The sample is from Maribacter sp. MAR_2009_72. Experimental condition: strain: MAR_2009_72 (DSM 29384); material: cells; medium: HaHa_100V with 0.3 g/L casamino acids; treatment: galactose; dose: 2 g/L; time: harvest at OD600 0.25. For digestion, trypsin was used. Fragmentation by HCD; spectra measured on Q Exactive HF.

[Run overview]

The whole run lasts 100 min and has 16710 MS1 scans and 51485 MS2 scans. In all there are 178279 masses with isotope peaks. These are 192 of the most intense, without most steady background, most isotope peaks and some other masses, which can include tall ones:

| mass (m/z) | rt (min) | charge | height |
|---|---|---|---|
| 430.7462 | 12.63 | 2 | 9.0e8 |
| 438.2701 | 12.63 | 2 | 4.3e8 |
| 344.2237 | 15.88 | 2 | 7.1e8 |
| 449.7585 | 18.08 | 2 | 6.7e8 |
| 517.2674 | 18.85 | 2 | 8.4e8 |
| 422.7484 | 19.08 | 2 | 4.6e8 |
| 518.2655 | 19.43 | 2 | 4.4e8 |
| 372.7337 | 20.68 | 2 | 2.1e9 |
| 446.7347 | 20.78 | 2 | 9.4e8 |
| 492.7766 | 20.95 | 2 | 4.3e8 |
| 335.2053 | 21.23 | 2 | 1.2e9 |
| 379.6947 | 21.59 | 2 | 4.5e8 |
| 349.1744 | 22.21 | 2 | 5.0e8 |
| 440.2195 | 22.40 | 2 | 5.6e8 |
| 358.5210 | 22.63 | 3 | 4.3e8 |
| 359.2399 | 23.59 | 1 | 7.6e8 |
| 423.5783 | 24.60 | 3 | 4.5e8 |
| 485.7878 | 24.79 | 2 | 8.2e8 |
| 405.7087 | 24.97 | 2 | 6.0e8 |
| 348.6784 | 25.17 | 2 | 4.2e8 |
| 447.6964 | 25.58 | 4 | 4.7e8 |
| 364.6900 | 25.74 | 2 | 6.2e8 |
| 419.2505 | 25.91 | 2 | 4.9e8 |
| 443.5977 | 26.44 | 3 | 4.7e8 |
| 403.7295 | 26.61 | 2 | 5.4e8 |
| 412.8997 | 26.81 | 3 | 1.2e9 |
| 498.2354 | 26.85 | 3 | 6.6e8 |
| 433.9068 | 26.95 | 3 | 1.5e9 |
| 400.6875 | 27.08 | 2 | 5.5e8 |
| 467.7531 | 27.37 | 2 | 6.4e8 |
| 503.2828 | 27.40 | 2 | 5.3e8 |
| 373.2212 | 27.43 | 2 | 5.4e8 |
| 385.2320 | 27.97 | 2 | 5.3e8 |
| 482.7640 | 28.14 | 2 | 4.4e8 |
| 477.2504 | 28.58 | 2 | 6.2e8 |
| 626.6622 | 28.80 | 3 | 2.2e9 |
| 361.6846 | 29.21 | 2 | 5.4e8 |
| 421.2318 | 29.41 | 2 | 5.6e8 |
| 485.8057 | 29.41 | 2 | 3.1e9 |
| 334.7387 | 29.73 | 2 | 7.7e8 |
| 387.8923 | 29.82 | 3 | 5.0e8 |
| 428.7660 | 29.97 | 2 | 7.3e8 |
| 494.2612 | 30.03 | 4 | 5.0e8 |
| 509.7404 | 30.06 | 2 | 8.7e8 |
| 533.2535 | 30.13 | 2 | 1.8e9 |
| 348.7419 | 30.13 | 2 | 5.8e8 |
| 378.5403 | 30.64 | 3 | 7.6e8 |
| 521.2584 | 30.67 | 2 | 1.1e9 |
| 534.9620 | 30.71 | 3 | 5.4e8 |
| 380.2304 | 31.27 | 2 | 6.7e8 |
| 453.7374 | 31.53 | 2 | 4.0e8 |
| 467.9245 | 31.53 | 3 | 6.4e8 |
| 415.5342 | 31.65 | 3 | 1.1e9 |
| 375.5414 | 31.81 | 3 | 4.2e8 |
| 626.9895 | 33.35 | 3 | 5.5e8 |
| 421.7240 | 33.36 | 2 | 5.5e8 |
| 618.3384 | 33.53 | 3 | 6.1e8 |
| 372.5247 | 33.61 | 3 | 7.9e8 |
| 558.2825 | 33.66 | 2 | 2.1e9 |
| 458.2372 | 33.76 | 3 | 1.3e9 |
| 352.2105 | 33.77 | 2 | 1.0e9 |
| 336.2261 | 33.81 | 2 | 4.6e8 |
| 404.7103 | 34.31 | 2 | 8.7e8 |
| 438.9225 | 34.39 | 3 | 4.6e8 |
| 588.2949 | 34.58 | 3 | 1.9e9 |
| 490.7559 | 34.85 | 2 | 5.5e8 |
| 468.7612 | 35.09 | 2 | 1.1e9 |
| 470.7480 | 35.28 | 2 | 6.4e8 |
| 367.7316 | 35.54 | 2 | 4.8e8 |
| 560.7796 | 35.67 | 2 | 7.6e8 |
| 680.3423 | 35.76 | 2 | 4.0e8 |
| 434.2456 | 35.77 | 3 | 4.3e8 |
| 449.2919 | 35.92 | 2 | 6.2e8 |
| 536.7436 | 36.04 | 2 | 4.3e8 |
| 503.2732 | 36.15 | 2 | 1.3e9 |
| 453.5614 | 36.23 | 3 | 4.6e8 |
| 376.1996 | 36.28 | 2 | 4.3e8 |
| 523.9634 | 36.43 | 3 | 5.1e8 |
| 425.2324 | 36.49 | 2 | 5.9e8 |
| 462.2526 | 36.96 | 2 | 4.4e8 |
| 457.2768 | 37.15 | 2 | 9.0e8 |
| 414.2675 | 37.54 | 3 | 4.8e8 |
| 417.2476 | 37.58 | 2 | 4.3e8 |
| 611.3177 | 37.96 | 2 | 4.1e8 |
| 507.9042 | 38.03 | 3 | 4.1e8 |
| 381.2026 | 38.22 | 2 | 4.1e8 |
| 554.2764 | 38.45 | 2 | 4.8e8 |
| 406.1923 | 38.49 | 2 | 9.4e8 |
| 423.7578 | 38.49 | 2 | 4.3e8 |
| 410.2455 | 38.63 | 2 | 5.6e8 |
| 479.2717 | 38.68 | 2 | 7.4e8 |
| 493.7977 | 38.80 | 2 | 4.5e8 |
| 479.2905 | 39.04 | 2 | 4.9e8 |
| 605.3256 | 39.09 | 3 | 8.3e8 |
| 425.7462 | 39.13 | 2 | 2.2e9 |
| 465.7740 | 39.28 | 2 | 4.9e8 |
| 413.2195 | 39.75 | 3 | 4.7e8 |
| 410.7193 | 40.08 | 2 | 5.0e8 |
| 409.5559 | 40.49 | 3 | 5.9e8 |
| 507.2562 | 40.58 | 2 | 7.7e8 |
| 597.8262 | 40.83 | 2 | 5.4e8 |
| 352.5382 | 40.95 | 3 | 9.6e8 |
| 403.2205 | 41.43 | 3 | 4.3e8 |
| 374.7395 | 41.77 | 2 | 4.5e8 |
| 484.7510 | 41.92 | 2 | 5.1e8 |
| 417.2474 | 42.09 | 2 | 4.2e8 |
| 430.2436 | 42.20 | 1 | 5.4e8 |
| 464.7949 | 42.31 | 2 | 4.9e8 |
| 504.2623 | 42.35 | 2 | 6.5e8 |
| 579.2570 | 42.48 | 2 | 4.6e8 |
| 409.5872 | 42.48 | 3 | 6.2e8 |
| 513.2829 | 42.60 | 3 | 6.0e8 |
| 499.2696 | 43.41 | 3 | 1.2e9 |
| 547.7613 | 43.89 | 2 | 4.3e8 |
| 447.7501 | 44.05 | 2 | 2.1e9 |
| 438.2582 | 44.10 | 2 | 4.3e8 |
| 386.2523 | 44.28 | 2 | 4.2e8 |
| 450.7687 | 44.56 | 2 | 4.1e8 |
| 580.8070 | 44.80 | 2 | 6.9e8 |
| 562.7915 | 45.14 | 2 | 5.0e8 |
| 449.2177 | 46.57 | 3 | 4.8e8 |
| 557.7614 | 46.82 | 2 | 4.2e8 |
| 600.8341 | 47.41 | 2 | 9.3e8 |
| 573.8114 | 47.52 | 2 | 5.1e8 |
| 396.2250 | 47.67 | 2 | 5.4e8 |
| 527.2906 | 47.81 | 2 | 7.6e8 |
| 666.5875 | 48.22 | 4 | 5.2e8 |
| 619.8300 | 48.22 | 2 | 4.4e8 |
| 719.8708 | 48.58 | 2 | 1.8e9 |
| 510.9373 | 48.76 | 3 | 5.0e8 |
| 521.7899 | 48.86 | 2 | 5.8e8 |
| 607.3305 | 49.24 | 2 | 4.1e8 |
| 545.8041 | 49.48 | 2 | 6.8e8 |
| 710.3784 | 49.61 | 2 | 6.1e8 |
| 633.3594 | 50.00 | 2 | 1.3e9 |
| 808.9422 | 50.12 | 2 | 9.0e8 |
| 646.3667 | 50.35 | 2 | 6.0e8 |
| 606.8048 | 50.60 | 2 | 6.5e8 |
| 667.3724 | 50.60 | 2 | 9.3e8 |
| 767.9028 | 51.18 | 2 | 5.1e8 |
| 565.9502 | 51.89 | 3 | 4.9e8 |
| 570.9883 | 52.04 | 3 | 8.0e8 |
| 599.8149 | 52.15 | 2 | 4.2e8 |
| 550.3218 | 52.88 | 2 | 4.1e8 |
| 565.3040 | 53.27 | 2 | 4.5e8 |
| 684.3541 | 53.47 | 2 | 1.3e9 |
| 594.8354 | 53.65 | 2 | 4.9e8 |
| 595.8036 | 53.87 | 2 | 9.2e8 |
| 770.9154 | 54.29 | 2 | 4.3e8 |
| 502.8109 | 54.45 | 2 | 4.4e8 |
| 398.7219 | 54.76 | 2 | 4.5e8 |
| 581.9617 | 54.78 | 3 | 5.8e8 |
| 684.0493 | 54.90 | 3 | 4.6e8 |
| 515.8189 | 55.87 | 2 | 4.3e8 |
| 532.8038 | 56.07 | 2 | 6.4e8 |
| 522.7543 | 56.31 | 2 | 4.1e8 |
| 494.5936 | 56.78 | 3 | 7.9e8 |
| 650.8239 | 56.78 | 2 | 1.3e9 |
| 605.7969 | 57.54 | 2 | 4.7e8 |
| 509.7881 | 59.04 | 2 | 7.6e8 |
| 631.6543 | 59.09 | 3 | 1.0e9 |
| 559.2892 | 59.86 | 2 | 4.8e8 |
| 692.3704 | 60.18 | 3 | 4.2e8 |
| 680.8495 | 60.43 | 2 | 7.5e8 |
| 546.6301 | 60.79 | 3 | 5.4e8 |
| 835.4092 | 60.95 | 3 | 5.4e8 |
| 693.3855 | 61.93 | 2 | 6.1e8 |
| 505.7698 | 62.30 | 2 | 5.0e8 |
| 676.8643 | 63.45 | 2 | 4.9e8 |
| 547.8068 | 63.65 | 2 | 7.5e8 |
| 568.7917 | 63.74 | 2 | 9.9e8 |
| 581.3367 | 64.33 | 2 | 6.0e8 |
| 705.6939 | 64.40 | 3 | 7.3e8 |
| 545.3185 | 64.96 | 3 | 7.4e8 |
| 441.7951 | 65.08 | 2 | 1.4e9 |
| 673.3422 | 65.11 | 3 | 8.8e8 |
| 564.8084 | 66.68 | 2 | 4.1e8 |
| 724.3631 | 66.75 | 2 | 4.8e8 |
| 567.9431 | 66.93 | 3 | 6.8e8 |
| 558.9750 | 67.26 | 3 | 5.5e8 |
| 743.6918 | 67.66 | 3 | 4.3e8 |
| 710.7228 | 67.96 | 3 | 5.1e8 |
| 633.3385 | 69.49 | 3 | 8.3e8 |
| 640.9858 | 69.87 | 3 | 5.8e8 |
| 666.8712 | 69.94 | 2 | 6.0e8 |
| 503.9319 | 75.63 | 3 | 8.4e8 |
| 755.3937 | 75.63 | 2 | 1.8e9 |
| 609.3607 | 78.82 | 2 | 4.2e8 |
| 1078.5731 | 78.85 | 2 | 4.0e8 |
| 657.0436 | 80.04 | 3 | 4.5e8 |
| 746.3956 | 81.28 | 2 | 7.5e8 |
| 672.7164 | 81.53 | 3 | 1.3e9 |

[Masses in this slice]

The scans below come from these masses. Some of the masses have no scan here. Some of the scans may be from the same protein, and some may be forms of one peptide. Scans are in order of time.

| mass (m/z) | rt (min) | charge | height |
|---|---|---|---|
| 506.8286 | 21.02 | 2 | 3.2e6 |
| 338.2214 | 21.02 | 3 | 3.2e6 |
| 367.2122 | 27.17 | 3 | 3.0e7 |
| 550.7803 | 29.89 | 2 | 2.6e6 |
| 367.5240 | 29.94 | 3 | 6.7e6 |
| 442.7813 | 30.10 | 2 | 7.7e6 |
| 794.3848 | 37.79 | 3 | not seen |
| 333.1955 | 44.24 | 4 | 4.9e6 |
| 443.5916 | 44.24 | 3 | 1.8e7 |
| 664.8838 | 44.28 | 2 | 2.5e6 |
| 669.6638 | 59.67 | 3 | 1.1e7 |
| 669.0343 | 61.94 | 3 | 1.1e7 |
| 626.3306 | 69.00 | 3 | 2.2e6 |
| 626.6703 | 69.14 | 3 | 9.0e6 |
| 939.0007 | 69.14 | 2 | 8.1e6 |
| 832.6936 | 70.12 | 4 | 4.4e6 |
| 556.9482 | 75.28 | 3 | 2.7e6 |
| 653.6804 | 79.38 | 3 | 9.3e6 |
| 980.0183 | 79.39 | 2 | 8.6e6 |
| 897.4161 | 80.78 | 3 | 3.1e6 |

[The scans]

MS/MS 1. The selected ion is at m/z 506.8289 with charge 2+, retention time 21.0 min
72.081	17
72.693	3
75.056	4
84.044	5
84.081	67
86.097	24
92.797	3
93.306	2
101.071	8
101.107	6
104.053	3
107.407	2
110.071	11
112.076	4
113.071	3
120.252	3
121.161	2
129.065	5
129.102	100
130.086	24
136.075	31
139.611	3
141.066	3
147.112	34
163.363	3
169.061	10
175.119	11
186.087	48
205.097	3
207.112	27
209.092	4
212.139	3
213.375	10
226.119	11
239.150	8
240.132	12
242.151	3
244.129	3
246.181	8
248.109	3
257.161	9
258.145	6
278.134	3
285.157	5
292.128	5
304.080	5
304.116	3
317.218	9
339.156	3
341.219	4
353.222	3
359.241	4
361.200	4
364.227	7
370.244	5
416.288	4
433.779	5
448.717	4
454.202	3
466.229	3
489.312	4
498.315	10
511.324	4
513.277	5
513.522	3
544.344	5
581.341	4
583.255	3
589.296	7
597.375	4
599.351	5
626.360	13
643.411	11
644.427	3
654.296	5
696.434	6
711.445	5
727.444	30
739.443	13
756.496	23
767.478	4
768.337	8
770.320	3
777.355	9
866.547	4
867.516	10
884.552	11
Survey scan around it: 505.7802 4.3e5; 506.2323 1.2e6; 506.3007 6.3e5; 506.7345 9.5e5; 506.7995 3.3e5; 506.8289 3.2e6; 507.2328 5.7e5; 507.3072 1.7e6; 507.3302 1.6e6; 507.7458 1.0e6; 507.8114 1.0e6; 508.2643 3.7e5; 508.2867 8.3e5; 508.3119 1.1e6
First choice: KQLVQVAVK, probability 99%
From: Uncharacterized protein (V1I91_19560, A0ABU7IZL9, Maribacter cobaltidurans)
Ions assigned: V immonium 72.081, Q-NH3 immonium 84.044, K-NH3 immonium 84.081, L/I immonium 86.097, Q immonium 101.071, a1 101.107, y1-H2O 129.102, y1-NH3 130.086, y1 147.112, b2-H2O 239.150, b2-NH3 240.132, y2 246.181, b2 257.161, y3 317.218, int QLV 341.219, b3-NH3 353.222, b3 370.244, y4 416.288, b8++ 433.779, parent-NH3++ 498.315, y5 544.344, b5 597.375, y6 643.411, b6 696.434, y7 756.496, b7 767.478, b8 866.547, y8-NH3 867.516, y8 884.552

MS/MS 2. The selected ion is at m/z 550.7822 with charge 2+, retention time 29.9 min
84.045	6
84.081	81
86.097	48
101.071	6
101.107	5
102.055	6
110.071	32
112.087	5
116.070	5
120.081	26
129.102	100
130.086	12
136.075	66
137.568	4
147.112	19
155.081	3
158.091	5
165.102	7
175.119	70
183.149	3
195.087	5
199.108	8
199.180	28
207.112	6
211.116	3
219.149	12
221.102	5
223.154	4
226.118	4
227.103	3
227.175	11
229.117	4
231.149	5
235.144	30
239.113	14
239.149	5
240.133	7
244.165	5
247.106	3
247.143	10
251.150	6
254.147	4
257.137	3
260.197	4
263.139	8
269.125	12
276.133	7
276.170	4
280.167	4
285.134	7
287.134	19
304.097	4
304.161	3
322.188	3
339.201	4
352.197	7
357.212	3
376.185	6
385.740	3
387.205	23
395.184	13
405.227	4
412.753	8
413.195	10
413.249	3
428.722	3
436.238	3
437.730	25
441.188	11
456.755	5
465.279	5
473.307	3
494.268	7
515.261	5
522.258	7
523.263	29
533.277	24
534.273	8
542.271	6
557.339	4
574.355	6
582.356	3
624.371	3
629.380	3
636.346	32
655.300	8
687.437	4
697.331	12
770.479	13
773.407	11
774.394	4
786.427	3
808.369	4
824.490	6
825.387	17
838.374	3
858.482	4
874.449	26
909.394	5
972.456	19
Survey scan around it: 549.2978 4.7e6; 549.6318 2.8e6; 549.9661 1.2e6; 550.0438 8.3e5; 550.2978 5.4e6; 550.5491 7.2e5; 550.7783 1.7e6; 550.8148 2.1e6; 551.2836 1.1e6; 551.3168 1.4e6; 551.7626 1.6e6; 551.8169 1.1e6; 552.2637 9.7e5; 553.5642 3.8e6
First choice: KFQYEMVR, probability 99%
From: Uncharacterized protein (V1I91_19560, A0ABU7IZL9, Maribacter cobaltidurans)
Ions assigned: E-H2O immonium 84.045, K-NH3 immonium 84.081, Q immonium 101.071, a1 101.107, E immonium 102.055, R-NH3 immonium 112.087, F immonium 120.081, Y immonium 136.075, y1-NH3 158.091, y1 175.119, b2 276.170, b3-NH3 387.205, y3 405.227, y6++ 413.195, y4 534.273, parent-NH3++ 542.271, y5 697.331, y6-NH3 808.369, y6 825.387, y7 972.456
Probable second peptide in the scan: IITHISNFR/2 at m/z 550.81, with b2 227.175, y2 322.188, b4 465.279, y4 523.263, y5 636.346, y6 773.407, y7 874.449

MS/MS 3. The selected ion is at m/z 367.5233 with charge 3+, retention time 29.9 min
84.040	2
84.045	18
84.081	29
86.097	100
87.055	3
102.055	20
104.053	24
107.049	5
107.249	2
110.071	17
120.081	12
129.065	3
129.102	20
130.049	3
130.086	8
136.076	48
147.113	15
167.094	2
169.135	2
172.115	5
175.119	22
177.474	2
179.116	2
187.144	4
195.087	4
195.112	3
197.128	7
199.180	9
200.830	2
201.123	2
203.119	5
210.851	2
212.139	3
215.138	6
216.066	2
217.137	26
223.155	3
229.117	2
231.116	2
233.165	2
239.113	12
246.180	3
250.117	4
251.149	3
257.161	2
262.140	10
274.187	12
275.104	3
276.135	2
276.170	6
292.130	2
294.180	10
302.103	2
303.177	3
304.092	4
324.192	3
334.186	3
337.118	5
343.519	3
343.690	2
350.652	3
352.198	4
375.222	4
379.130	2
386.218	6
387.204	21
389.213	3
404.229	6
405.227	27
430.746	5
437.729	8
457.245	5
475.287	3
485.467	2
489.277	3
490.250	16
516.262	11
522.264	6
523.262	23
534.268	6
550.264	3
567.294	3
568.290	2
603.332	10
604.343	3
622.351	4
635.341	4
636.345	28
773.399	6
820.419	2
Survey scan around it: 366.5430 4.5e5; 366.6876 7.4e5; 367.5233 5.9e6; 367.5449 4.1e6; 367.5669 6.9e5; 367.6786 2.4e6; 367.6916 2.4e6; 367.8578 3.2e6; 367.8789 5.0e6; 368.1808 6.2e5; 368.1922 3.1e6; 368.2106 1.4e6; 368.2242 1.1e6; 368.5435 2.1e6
Same neutral mass as scan 2, in a different charge state and at about the same time. The peaks in common include that scan's b2, y1, y3 and y4.
First choice: KFQYEMVR, probability 99%
From: Uncharacterized protein (V1I91_19560, A0ABU7IZL9, Maribacter cobaltidurans)
Ions assigned: E-H2O immonium 84.045, K-NH3 immonium 84.081, E immonium 102.055, M immonium 104.053, F immonium 120.081, Y immonium 136.076, y1 175.119, y3++ 203.119, y2-NH3 257.161, y2 274.187, b2 276.170, b3-H2O 386.218, b3-NH3 387.204, b3 404.229, y3 405.227, y4-H2O 516.262, y4 534.268, b4-NH3 550.264, b4 567.294

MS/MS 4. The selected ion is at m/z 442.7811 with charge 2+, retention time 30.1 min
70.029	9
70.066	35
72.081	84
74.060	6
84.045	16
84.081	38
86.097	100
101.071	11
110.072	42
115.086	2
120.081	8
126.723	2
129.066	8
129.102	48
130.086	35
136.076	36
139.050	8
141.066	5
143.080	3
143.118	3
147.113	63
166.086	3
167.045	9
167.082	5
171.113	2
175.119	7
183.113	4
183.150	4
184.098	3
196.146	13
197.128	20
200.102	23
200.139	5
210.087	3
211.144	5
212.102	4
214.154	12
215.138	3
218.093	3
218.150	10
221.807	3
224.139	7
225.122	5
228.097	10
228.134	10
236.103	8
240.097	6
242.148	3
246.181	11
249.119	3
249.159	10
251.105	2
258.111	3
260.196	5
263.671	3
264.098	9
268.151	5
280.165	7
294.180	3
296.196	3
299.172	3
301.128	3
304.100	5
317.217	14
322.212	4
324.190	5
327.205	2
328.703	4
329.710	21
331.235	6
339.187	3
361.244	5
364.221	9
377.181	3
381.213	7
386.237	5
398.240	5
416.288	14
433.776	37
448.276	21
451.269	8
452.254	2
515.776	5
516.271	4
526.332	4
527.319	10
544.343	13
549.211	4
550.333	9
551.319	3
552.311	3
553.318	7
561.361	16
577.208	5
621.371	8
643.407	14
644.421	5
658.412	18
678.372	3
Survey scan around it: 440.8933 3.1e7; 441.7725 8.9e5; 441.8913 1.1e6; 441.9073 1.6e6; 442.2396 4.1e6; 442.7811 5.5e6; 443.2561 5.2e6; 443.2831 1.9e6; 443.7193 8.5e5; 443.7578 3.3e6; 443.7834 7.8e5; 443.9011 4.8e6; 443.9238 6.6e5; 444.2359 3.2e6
Relative to scan 1, the neutral mass is about 128.10 Da lighter. Shared peaks include scan 1's y1, y2, y3, y4, y5 and y6. Moved by the same mass: that scan's b3 to 242.148 (b2 here).
First choice: QLVQVAVK, probability 99%
From: Uncharacterized protein (V1I91_19560, A0ABU7IZL9, Maribacter cobaltidurans)
Ions assigned: V immonium 72.081, Q-NH3 immonium 84.045, K-NH3 immonium 84.081, L/I immonium 86.097, a1 101.071, y1-H2O 129.102, y1-NH3 130.086, int VA-CO 143.118, y1 147.113, int VA 171.113, int VQ-CO 200.139, a2 214.154, b2-H2O 224.139, b2-NH3 225.122, int VQ 228.134, b2 242.148, y2 246.181, int QVA 299.172, y3 317.217, y6++ 322.212, b3-NH3 324.190, int VQVA 398.240, y4 416.288, parent-H2O++ 433.776, b4-H2O 451.269, b4-NH3 452.254, y5-NH3 527.319, y5 544.343, b5-H2O 550.333, b5-NH3 551.319, b6-H2O 621.371, y6 643.407

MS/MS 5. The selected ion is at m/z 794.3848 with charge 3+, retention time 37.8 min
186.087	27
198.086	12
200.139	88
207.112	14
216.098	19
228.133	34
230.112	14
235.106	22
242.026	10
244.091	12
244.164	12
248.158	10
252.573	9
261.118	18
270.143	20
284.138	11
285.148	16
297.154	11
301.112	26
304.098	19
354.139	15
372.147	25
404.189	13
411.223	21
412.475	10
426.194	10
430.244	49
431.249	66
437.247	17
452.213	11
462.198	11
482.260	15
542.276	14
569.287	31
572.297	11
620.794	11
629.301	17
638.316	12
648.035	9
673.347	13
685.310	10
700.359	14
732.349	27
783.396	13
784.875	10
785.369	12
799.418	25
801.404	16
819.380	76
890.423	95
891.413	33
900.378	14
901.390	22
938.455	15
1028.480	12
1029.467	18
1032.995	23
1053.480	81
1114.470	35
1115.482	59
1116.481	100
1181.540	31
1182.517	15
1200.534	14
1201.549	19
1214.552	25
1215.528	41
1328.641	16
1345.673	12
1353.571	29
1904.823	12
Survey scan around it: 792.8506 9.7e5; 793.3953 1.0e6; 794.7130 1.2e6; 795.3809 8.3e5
First choice: NINKTEVTQGDGAYASYSAYTK, probability 90%
From: a variant or close relative of Uncharacterized protein (V1I91_19560, A0ABU7IZL9, Maribacter cobaltidurans)
Ions assigned: a2 200.139, b2 228.133, y2 248.158, y5++ 285.148, int QGD 301.112, y3 411.223, y4 482.260, y5 569.287, b12-NH3++ 620.794, b12++ 629.301, b6 700.359, y6 732.349, b7 799.418, y7 819.380, y8 890.423, y9 1053.480, y11 1181.540, b13 1328.641, y13 1353.571
Probable second peptide in the scan: ADGQVSQSEMDYVR/2 at m/z 792.85, with b3 244.091, b4 372.147, y3 437.247, y9 1114.470

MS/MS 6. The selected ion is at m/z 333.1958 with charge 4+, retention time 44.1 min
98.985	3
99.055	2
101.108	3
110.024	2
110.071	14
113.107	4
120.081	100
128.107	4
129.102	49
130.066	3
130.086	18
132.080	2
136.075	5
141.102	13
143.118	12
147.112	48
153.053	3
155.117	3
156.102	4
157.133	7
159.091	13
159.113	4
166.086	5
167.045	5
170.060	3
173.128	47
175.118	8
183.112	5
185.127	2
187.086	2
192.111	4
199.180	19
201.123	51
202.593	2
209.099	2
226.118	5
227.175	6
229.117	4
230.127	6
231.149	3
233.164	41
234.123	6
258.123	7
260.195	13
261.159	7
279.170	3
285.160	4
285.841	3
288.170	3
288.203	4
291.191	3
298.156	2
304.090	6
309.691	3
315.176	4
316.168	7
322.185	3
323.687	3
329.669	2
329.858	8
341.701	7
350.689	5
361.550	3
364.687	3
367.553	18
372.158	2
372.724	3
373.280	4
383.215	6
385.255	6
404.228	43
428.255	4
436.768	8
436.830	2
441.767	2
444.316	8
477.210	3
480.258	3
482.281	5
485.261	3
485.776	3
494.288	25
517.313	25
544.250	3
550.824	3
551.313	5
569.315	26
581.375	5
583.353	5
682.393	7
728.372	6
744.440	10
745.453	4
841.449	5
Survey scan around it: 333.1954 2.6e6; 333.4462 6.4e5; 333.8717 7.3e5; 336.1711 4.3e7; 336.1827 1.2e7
First choice: DIIDKYHAIIK as its M+1 isotope, probability 99%
From: Methionine--tRNA ligase (metG, A0ABY0UV71, Maribacter dokdonensis)
Ions assigned: K immonium 101.108, H immonium 110.071, y1-H2O 129.102, y1-NH3 130.086, Y immonium 136.075, y1 147.112, a2 201.123, b2 229.117, y2 260.195, y5++ 291.191, int HAI 322.185, y8+++ 329.858, y9+++ 367.553, y6++ 372.724, y3 373.280, y7-NH3++ 428.255, y7++ 436.768, y4 444.316, y8-NH3++ 485.776, y8++ 494.288, int DKYH 544.250, y9++ 550.824, y5 581.375, y6 744.440

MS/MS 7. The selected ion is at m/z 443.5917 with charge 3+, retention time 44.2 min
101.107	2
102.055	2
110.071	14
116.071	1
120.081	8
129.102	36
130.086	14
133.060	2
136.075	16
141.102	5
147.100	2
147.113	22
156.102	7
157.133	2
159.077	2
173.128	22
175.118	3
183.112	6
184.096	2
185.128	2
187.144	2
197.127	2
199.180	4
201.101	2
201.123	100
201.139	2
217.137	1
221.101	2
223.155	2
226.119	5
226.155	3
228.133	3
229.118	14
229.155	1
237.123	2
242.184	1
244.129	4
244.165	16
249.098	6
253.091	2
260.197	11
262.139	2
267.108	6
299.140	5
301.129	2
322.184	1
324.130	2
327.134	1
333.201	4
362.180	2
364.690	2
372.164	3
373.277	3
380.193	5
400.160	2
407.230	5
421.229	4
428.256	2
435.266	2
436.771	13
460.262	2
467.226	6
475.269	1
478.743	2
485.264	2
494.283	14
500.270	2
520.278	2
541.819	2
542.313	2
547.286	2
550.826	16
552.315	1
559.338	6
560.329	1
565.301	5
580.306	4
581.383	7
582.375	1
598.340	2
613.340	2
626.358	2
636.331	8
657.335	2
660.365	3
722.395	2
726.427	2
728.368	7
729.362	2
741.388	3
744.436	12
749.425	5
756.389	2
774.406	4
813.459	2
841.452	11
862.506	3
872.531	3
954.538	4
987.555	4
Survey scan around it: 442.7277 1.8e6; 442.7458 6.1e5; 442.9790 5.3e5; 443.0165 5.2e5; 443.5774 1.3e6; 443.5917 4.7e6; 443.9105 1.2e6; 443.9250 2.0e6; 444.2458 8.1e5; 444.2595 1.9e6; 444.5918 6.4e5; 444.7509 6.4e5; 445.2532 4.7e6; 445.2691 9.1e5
First choice: DIIDKYHAIIK, probability 99%
From: Methionine--tRNA ligase (metG, A0ABY0UV71, Maribacter dokdonensis)
Ions assigned: K immonium 101.107, H immonium 110.071, y1-H2O 129.102, y1-NH3 130.086, Y immonium 136.075, y1 147.113, int AI-CO 157.133, int AI 185.128, y3++ 187.144, a2 201.123, b2 229.118, y2-H2O 242.184, int DK 244.129, y2 260.197, int YH 301.129, int HAI 322.184, int YHA 372.164, y3 373.277, y7-NH3++ 428.256, y7++ 436.771, b8++ 478.743, y8++ 494.283, int IDKY 520.278, y9-H2O++ 541.819, y9-NH3++ 542.313, y9++ 550.826, y6 744.436, y7 872.531, y8 987.555

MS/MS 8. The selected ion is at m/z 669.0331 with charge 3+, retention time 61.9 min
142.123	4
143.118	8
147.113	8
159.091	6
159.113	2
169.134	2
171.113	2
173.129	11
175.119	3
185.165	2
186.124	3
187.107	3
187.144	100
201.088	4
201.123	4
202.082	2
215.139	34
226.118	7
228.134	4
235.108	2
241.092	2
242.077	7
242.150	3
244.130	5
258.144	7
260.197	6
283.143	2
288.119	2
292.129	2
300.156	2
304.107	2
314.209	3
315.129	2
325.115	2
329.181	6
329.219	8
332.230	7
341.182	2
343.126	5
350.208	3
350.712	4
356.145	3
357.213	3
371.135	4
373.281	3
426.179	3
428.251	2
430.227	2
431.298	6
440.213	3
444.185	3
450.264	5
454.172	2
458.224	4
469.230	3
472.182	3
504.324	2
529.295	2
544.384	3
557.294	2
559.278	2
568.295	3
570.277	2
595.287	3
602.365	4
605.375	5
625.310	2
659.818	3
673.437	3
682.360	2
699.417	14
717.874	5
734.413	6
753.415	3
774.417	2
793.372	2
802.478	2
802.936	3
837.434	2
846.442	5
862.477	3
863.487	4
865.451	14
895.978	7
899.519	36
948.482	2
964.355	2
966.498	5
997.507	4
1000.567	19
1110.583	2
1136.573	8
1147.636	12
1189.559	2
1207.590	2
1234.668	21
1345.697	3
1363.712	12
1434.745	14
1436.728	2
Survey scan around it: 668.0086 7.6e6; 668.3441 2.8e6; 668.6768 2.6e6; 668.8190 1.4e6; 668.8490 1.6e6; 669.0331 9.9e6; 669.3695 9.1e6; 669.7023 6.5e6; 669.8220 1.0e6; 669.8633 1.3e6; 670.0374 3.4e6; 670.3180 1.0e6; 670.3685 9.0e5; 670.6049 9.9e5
First choice: TIVSGIAESFTPEEIVGKK, probability 99%
From: a variant or close relative of Methionine--tRNA ligase (metG, A0ABY0UV71, Maribacter dokdonensis)
Ions assigned: int GI-CO 143.118, y1 147.113, int VS-CO 159.113, int GI 171.113, int GK 186.124, int VS 187.107, a2 187.144, int AE 201.088, b2 215.139, int VSG-H2O 226.118, int SF 235.108, int GIA 242.150, int VSG 244.130, int SGI 258.144, int AES 288.119, b3 314.209, int SGIA 329.181, y3 332.230, int PEE 356.145, int IVSG 357.213, y4 431.298, y8++ 450.264, int PEEI 469.230, y5 544.384, int PEEIV 568.295, y12++ 682.360, y13++ 717.874, b8-H2O 753.415, y14++ 774.417, y15++ 802.936, y16-H2O++ 837.434, y16++ 846.442, y17++ 895.978, y8 899.519, y9 1000.567, y10 1147.636, y11 1234.668, y12-H2O 1345.697, y12 1363.712, y13 1434.745

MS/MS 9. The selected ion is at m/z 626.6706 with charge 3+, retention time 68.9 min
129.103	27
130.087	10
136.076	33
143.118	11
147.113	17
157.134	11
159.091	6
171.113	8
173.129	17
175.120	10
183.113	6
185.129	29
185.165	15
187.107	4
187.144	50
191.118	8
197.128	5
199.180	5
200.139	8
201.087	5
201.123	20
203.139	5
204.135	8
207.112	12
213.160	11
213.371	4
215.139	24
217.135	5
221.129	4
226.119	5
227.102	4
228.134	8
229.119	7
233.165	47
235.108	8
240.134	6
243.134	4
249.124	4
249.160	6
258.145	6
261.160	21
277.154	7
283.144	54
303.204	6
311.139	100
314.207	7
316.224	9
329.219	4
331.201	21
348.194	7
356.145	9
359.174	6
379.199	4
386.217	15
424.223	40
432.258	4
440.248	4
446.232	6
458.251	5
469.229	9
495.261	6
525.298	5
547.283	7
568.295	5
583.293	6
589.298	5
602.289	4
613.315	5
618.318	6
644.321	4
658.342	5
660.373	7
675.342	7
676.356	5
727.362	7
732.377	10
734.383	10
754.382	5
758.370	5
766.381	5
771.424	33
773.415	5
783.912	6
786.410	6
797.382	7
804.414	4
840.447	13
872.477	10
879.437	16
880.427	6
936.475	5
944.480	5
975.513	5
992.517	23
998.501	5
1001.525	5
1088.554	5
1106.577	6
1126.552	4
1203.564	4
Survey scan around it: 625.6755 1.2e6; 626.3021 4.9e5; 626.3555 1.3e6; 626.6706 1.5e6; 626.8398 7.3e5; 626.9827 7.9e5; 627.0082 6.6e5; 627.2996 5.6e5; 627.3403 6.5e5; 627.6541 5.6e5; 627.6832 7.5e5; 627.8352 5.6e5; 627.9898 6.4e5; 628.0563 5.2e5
First choice: TIVSGIAESFTPEEIVGK as its M+1 isotope, probability 99%
From: a variant or close relative of Methionine--tRNA ligase (metG, A0ABY0UV71, Maribacter dokdonensis)
Ions assigned: y1-H2O 129.103, y1-NH3 130.087, y1 147.113, y2-NH3 187.107, a2 187.144, b2-H2O 197.128, y2 204.135, b2 215.139, int SGI-H2O 240.134, int SGI 258.145, y3 303.204, b3 314.207, int PEE 356.145, y7++ 386.217, b5-H2O 440.248, int PEEI 469.229, int PEEIV 568.295, y11++ 618.318, b8 771.424, b9-H2O 840.447, y8 872.477, y9-H2O 1001.525, b11-H2O 1088.554, b11 1106.577

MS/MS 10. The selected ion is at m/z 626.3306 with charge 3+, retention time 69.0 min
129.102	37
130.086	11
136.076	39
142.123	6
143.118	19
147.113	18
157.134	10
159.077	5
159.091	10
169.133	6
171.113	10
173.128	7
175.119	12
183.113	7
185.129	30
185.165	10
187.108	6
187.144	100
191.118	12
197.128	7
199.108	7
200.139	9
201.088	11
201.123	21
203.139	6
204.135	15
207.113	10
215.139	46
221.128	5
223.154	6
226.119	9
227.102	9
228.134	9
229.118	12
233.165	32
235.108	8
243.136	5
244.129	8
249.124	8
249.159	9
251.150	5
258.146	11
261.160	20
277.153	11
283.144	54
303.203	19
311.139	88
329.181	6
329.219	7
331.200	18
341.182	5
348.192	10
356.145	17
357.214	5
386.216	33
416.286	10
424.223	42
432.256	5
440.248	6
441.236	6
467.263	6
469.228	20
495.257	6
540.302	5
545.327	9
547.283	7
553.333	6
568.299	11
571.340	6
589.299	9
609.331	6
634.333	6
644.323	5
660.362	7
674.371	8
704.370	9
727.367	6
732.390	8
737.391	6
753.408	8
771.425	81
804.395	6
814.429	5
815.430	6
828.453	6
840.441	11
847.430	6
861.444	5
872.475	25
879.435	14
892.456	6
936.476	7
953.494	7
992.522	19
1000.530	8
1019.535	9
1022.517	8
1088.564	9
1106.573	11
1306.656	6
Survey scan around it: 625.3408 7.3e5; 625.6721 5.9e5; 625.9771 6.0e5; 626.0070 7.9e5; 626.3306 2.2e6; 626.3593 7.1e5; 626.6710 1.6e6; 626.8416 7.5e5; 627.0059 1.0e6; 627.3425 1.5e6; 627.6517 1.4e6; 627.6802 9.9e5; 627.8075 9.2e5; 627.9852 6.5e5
Against scan 8, the neutral mass is about 128.11 Da lighter. Shared peaks include that scan's b2 and y1. Shifted by that mass, divided by the ion's charge: scan 8's y5 to 416.286 (y4 here), y8++ to 386.216 (y7++ here), y9 to 872.475 (y8 here), y10 to 1019.535 (y9 here), y13 to 1306.656 (y12 here).
First choice: TIVSGIAESFTPEEIVGK, probability 90%
From: a variant or close relative of Methionine--tRNA ligase (metG, A0ABY0UV71, Maribacter dokdonensis)
Ions assigned: y1-H2O 129.102, y1-NH3 130.086, y1 147.113, y2-NH3 187.108, a2 187.144, b2-H2O 197.128, y2 204.135, b2 215.139, int VSG-H2O 226.119, int VSG 244.129, int SGI 258.146, y3 303.203, y6-NH3++ 329.181, int PEE 356.145, int IVSG 357.214, y7++ 386.216, y4 416.286, b5-H2O 440.248, int PEEI 469.228, y5 545.327, b6-H2O 553.333, int PEEIV 568.299, b6 571.340, y6 674.371, b8-H2O 753.408, b8 771.425, b9-H2O 840.441, y8 872.475, y9 1019.535, b11-H2O 1088.564, b11 1106.573, y12 1306.656

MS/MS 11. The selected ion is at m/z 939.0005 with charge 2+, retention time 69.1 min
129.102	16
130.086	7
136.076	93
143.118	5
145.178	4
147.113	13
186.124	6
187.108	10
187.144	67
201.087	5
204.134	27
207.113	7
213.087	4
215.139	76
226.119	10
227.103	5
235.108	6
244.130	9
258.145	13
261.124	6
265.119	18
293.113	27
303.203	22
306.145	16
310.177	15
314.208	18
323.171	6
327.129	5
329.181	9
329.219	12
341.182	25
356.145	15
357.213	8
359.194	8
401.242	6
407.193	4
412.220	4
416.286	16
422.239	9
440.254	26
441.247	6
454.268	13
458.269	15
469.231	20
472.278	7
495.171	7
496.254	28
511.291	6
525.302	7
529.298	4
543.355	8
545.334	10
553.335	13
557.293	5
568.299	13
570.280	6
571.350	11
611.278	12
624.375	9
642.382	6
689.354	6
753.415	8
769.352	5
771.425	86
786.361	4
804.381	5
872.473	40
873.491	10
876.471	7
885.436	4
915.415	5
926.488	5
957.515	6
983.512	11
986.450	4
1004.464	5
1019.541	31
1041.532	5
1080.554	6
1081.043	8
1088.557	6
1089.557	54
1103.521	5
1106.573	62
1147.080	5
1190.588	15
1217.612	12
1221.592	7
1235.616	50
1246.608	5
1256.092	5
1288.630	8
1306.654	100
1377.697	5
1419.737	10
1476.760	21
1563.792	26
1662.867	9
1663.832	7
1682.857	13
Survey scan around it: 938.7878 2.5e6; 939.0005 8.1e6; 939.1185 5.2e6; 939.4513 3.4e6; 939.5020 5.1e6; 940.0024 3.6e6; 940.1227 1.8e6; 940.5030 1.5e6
Same neutral mass as scan 10, in a different charge state and at about the same time. Shared peaks include scan 10's y1, y2, y3, y4, y5, y8, y9 and y12.
First choice: TIVSGIAESFTPEEIVGK, probability 99%
From: a variant or close relative of Methionine--tRNA ligase (metG, A0ABY0UV71, Maribacter dokdonensis)
Ions assigned: y1-H2O 129.102, y1-NH3 130.086, y1 147.113, y2-H2O 186.124, y2-NH3 187.108, a2 187.144, int AE 201.087, y2 204.134, int SF-CO 207.113, b2 215.139, int VSG-H2O 226.119, int PE 227.103, int SF 235.108, int VSG 244.130, int SGI 258.145, y3 303.203, b3 314.208, int SGIA 329.181, int PEE 356.145, int IVSG 357.213, b4 401.242, y4 416.286, b5-H2O 440.254, int PEEI 469.231, a6 543.355, y5 545.334, b6-H2O 553.335, int PEEIV 568.299, b6 571.350, b7-H2O 624.375, b7 642.382, b8-H2O 753.415, b8 771.425, y8 872.473, y9 1019.541, b11-H2O 1088.557, y10-NH3 1089.557, b11 1106.573, y11-H2O 1217.612, y11 1235.616, y12 1306.654, y13 1419.737, y14 1476.760, y15 1563.792, y16 1662.867

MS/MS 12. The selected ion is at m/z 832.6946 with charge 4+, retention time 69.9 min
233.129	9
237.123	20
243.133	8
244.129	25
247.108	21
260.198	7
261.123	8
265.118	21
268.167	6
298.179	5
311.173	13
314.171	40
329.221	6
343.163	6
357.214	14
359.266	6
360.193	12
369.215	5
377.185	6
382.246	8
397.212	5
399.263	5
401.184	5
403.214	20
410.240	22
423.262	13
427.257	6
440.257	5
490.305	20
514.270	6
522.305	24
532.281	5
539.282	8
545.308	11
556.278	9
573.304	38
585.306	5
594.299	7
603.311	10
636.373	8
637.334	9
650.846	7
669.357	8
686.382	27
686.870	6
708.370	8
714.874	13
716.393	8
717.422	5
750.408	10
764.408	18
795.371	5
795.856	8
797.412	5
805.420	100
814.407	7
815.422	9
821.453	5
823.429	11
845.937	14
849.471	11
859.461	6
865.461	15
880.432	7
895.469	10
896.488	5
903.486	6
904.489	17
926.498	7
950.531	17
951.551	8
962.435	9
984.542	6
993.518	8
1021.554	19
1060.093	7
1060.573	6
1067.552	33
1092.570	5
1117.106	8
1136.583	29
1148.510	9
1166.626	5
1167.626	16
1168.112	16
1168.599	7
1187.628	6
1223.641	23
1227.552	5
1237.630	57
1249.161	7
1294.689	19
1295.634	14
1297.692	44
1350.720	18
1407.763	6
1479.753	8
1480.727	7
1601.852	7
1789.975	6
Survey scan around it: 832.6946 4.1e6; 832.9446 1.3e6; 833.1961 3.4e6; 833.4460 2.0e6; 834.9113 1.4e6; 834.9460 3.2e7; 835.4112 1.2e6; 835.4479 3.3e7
First choice: YTITAALPYTNGPIHIGHLAGVYVPADIYAR, probability 99%
From: Methionine--tRNA ligase (metG, A0ABY0UV71, Maribacter dokdonensis)
Ions assigned: a2 237.123, int TAA 244.129, b2-H2O 247.108, b2 265.118, int GPI 268.167, int ITAA 357.214, b3-H2O 360.193, int PADI 397.212, y7++ 403.214, y4 522.305, b5-H2O 532.281, b6-H2O 603.311, y5 637.334, y6 708.370, b7-H2O 716.393, y14-NH3++ 764.408, y7 805.420, y16-NH3++ 849.471, y24+++ 865.461, y8 904.489, y17++ 926.498, y20++ 1060.093, y9 1067.552, y21++ 1117.106, y10 1166.626, y22++ 1167.626, y11 1223.641, y23++ 1249.161, y12 1294.689, y24++ 1297.692, y13 1407.763, y15 1601.852
Probable second peptide in the scan: ALEITDATFDEVVLK/2 at m/z 832.44, with y2 260.198, b3 314.171, y3 359.266, b4 427.257, b8 815.422, y9 1021.554, y10 1136.583, y11 1237.630, y12 1350.720

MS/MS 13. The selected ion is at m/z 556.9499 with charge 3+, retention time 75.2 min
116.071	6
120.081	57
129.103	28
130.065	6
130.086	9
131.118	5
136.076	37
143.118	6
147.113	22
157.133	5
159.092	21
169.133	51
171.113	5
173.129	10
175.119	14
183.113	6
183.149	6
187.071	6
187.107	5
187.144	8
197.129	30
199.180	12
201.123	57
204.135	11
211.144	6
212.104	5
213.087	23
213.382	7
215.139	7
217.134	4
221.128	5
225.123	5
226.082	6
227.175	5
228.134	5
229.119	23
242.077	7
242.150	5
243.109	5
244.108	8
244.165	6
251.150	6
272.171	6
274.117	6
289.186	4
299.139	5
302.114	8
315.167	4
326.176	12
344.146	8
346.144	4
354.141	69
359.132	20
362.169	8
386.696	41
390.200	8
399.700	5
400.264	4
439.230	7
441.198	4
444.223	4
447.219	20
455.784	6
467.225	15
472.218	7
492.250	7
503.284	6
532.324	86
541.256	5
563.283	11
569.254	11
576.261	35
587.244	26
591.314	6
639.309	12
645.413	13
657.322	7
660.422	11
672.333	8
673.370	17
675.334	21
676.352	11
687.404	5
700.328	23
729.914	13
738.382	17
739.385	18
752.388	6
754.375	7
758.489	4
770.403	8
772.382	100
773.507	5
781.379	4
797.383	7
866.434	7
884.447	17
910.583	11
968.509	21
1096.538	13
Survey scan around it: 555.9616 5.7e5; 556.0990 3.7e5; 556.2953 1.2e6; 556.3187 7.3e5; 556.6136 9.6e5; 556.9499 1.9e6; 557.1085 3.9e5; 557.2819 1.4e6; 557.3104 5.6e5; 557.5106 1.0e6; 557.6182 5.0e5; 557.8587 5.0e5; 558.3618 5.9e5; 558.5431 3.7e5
First choice: DLDWGIPVPVEGGEGK as its M+1 isotope, probability 99%
From: Methionine--tRNA ligase (metG, A0ABY0UV71, Maribacter dokdonensis)
Ions assigned: y1-H2O 129.103, y1-NH3 130.086, y1 147.113, W immonium 159.092, y2-NH3 187.107, a2 201.123, y2 204.135, b2 229.119, y3-H2O 315.167, b3 344.146, int DWG 359.132, y8++ 386.696, y4 390.200, y5 447.219, int LDWG 472.218, int PVEGGE 569.254, y6 576.261, b5 587.244, y7-H2O 657.322, a6 672.333, y7 675.334, b6 700.328, y8-H2O 754.375, y8 772.382, b7 797.383, y10 968.509

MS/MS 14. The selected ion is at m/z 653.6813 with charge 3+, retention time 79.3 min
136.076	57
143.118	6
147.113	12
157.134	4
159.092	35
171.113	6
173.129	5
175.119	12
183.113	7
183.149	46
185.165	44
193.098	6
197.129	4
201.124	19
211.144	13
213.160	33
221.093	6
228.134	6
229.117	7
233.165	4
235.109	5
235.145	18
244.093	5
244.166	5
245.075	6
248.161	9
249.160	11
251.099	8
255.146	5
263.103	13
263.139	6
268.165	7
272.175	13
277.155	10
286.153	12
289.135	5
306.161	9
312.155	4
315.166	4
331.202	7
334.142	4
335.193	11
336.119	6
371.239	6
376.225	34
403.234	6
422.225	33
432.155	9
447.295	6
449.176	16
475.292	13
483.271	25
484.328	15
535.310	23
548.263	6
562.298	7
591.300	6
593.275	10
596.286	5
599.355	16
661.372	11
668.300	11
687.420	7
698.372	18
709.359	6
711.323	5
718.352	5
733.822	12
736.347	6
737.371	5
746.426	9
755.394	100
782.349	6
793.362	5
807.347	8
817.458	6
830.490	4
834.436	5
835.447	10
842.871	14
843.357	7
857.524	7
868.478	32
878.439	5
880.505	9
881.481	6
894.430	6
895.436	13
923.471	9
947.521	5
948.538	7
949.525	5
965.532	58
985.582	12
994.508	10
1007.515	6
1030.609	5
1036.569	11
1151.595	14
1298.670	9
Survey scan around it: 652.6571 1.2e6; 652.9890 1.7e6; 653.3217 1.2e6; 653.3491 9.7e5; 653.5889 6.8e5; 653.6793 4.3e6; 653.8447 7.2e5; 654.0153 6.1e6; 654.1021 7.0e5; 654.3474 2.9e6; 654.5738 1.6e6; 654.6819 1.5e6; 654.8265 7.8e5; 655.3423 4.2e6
First choice: VLYVWFDAPIGYISSTK, probability 99%
From: Methionine--tRNA ligase (metG, A0ABY0UV71, Maribacter dokdonensis)
Ions assigned: Y immonium 136.076, int IG-CO 143.118, y1 147.113, int IG 171.113, int IS-CO 173.129, int IS-H2O 183.113, int PI-CO 183.149, a2 185.165, int GY-CO 193.098, int IS 201.124, int PI 211.144, b2 213.160, int GY 221.093, int FD-CO 235.109, int YV-CO 235.145, y2 248.161, int LY-CO 249.160, int FD 263.103, int YV 263.139, int PIG 268.165, int LY 277.155, int VW 286.153, int FDA 334.142, y3 335.193, b3 376.225, y4 422.225, a4 447.295, b4 475.292, y9++ 483.271, y5 535.310, int YVWF 596.286, b5 661.372, y6 698.372, y7 755.394, y8 868.478, b7 923.471, y9-H2O 947.521, y9 965.532, b8 994.508, y10 1036.569, y11 1151.595, y12 1298.670

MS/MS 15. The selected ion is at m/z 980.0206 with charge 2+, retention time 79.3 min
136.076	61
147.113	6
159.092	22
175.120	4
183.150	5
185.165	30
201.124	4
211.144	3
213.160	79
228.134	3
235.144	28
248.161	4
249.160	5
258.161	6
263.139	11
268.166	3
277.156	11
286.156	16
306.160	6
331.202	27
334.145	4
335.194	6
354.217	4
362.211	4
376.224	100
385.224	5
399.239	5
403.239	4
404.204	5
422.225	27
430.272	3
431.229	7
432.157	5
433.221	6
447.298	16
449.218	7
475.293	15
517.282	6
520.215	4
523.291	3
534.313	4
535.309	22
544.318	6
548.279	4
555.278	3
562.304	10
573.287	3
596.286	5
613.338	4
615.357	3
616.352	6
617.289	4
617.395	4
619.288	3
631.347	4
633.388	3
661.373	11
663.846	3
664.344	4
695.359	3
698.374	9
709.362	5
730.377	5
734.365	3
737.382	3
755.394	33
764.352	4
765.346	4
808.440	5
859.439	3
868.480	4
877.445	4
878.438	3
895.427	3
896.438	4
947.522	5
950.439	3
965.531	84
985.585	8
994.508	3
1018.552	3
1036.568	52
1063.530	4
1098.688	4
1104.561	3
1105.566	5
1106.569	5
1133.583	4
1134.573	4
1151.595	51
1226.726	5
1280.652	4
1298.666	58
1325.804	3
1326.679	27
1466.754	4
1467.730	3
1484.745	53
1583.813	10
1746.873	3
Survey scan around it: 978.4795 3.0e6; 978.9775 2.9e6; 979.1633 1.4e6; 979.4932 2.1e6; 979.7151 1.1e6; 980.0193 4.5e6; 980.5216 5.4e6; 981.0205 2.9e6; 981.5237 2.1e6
The same neutral mass as scan 14, in a different charge state and at about the same time. The peaks in common include scan 14's y5, y6, y7, y8, y9, y10, y11 and y12.
First choice: VLYVWFDAPIGYISSTK, probability 99%
From: Methionine--tRNA ligase (metG, A0ABY0UV71, Maribacter dokdonensis)
Ions assigned: Y immonium 136.076, y1 147.113, W immonium 159.092, int PI-CO 183.150, a2 185.165, int IS 201.124, int PI 211.144, b2 213.160, int YV-CO 235.144, y2 248.161, int LY-CO 249.160, int VW-CO 258.161, int YV 263.139, int PIG 268.166, int LY 277.156, int VW 286.156, y3 335.194, b3 376.224, y4 422.225, int PIGY 431.229, int VWF 433.221, a4 447.298, int YVW 449.218, b4 475.293, y5 535.309, int PIGYI 544.318, int LYVW 562.304, int YVWF 596.286, int PIGYIS 631.347, b5 661.373, y6 698.374, y13-NH3++ 734.365, y7-H2O 737.382, y7 755.394, b6 808.440, y8 868.480, y9-H2O 947.522, y9 965.531, b8 994.508, y10-H2O 1018.552, y10 1036.568, y11-H2O 1133.583, y11-NH3 1134.573, y11 1151.595, y12-H2O 1280.652, y12 1298.666, y13-NH3 1467.730, y13 1484.745, y14 1583.813, y15 1746.873

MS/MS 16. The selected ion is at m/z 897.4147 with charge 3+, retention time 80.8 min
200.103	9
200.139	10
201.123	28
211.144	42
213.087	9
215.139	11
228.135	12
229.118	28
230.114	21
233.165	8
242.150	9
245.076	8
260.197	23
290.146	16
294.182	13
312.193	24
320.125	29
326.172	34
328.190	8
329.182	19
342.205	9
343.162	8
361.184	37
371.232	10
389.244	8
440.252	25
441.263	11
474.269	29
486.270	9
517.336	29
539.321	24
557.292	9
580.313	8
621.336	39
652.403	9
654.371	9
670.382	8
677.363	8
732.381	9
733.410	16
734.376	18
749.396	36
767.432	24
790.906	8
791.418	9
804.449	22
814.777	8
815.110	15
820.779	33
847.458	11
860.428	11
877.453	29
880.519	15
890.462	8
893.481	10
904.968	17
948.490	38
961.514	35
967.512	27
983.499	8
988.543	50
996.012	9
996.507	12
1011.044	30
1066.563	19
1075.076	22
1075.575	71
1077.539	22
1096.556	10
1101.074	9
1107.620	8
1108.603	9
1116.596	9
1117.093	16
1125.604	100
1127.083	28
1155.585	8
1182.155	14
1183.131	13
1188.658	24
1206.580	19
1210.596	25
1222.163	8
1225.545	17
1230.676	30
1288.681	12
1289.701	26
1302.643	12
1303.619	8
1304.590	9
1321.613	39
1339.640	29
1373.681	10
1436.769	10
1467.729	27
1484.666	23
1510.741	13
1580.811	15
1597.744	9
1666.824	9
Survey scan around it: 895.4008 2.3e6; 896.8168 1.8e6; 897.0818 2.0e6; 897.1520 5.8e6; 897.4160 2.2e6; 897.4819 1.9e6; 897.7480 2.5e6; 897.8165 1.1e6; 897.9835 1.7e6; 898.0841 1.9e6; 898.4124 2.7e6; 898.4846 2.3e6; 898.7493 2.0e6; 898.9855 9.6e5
First choice: GDFIEETTAQLYDEEAQQFLADR as its M+1 isotope, probability 98%
From: Methionine--tRNA ligase (metG, A0ABY0UV71, Maribacter dokdonensis)
Ions assigned: y2 290.146, b3 320.125, y3 361.184, y4 474.269, y5 621.336, y6 749.396, y7-NH3 860.428, y7 877.453, y8 948.490, y9 1077.539, y10 1206.580, y11 1321.613, y12 1484.666, y13 1597.744

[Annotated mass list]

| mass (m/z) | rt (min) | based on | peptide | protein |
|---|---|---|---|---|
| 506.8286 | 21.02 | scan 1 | KQLVQVAVK | Uncharacterized protein (A0ABU7IZL9) |
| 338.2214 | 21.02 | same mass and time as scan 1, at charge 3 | KQLVQVAVK | Uncharacterized protein (A0ABU7IZL9) |
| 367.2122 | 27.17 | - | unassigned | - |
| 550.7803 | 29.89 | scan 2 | KFQYEMVR | Uncharacterized protein (A0ABU7IZL9) |
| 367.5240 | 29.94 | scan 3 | KFQYEMVR | Uncharacterized protein (A0ABU7IZL9) |
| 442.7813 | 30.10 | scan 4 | QLVQVAVK | Uncharacterized protein (A0ABU7IZL9) |
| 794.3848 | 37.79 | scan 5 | NINKTEVTQGDGAYASYSAYTK | a variant or close relative of Uncharacterized protein (A0ABU7IZL9) |
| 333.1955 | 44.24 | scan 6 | DIIDKYHAIIK as its M+1 isotope | metG |
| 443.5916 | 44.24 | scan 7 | DIIDKYHAIIK | metG |
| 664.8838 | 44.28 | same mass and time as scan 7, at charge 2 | DIIDKYHAIIK | metG |
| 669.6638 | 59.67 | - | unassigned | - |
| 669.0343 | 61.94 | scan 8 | TIVSGIAESFTPEEIVGKK | a variant or close relative of metG |
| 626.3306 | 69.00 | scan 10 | TIVSGIAESFTPEEIVGK | a variant or close relative of metG |
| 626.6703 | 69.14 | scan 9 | TIVSGIAESFTPEEIVGK as its M+1 isotope | a variant or close relative of metG |
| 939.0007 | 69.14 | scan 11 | TIVSGIAESFTPEEIVGK | a variant or close relative of metG |
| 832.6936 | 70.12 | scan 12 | YTITAALPYTNGPIHIGHLAGVYVPADIYAR | metG |
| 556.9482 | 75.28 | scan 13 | DLDWGIPVPVEGGEGK as its M+1 isotope | metG |
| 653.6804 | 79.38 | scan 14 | VLYVWFDAPIGYISSTK | metG |
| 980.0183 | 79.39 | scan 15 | VLYVWFDAPIGYISSTK | metG |
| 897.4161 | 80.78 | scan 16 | GDFIEETTAQLYDEEAQQFLADR as its M+1 isotope | metG |

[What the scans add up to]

- Scans 1, 2, 3, 4 and 5: 4 peptides of Uncharacterized protein (V1I91_19560, A0ABU7IZL9, Maribacter cobaltidurans) or of its close relatives.
- Scans 6, 7, 8, 9, 10, 11, 12, 13, 14, 15 and 16: 7 peptides of Methionine--tRNA ligase (metG, A0ABY0UV71, Maribacter dokdonensis) or of its close relatives.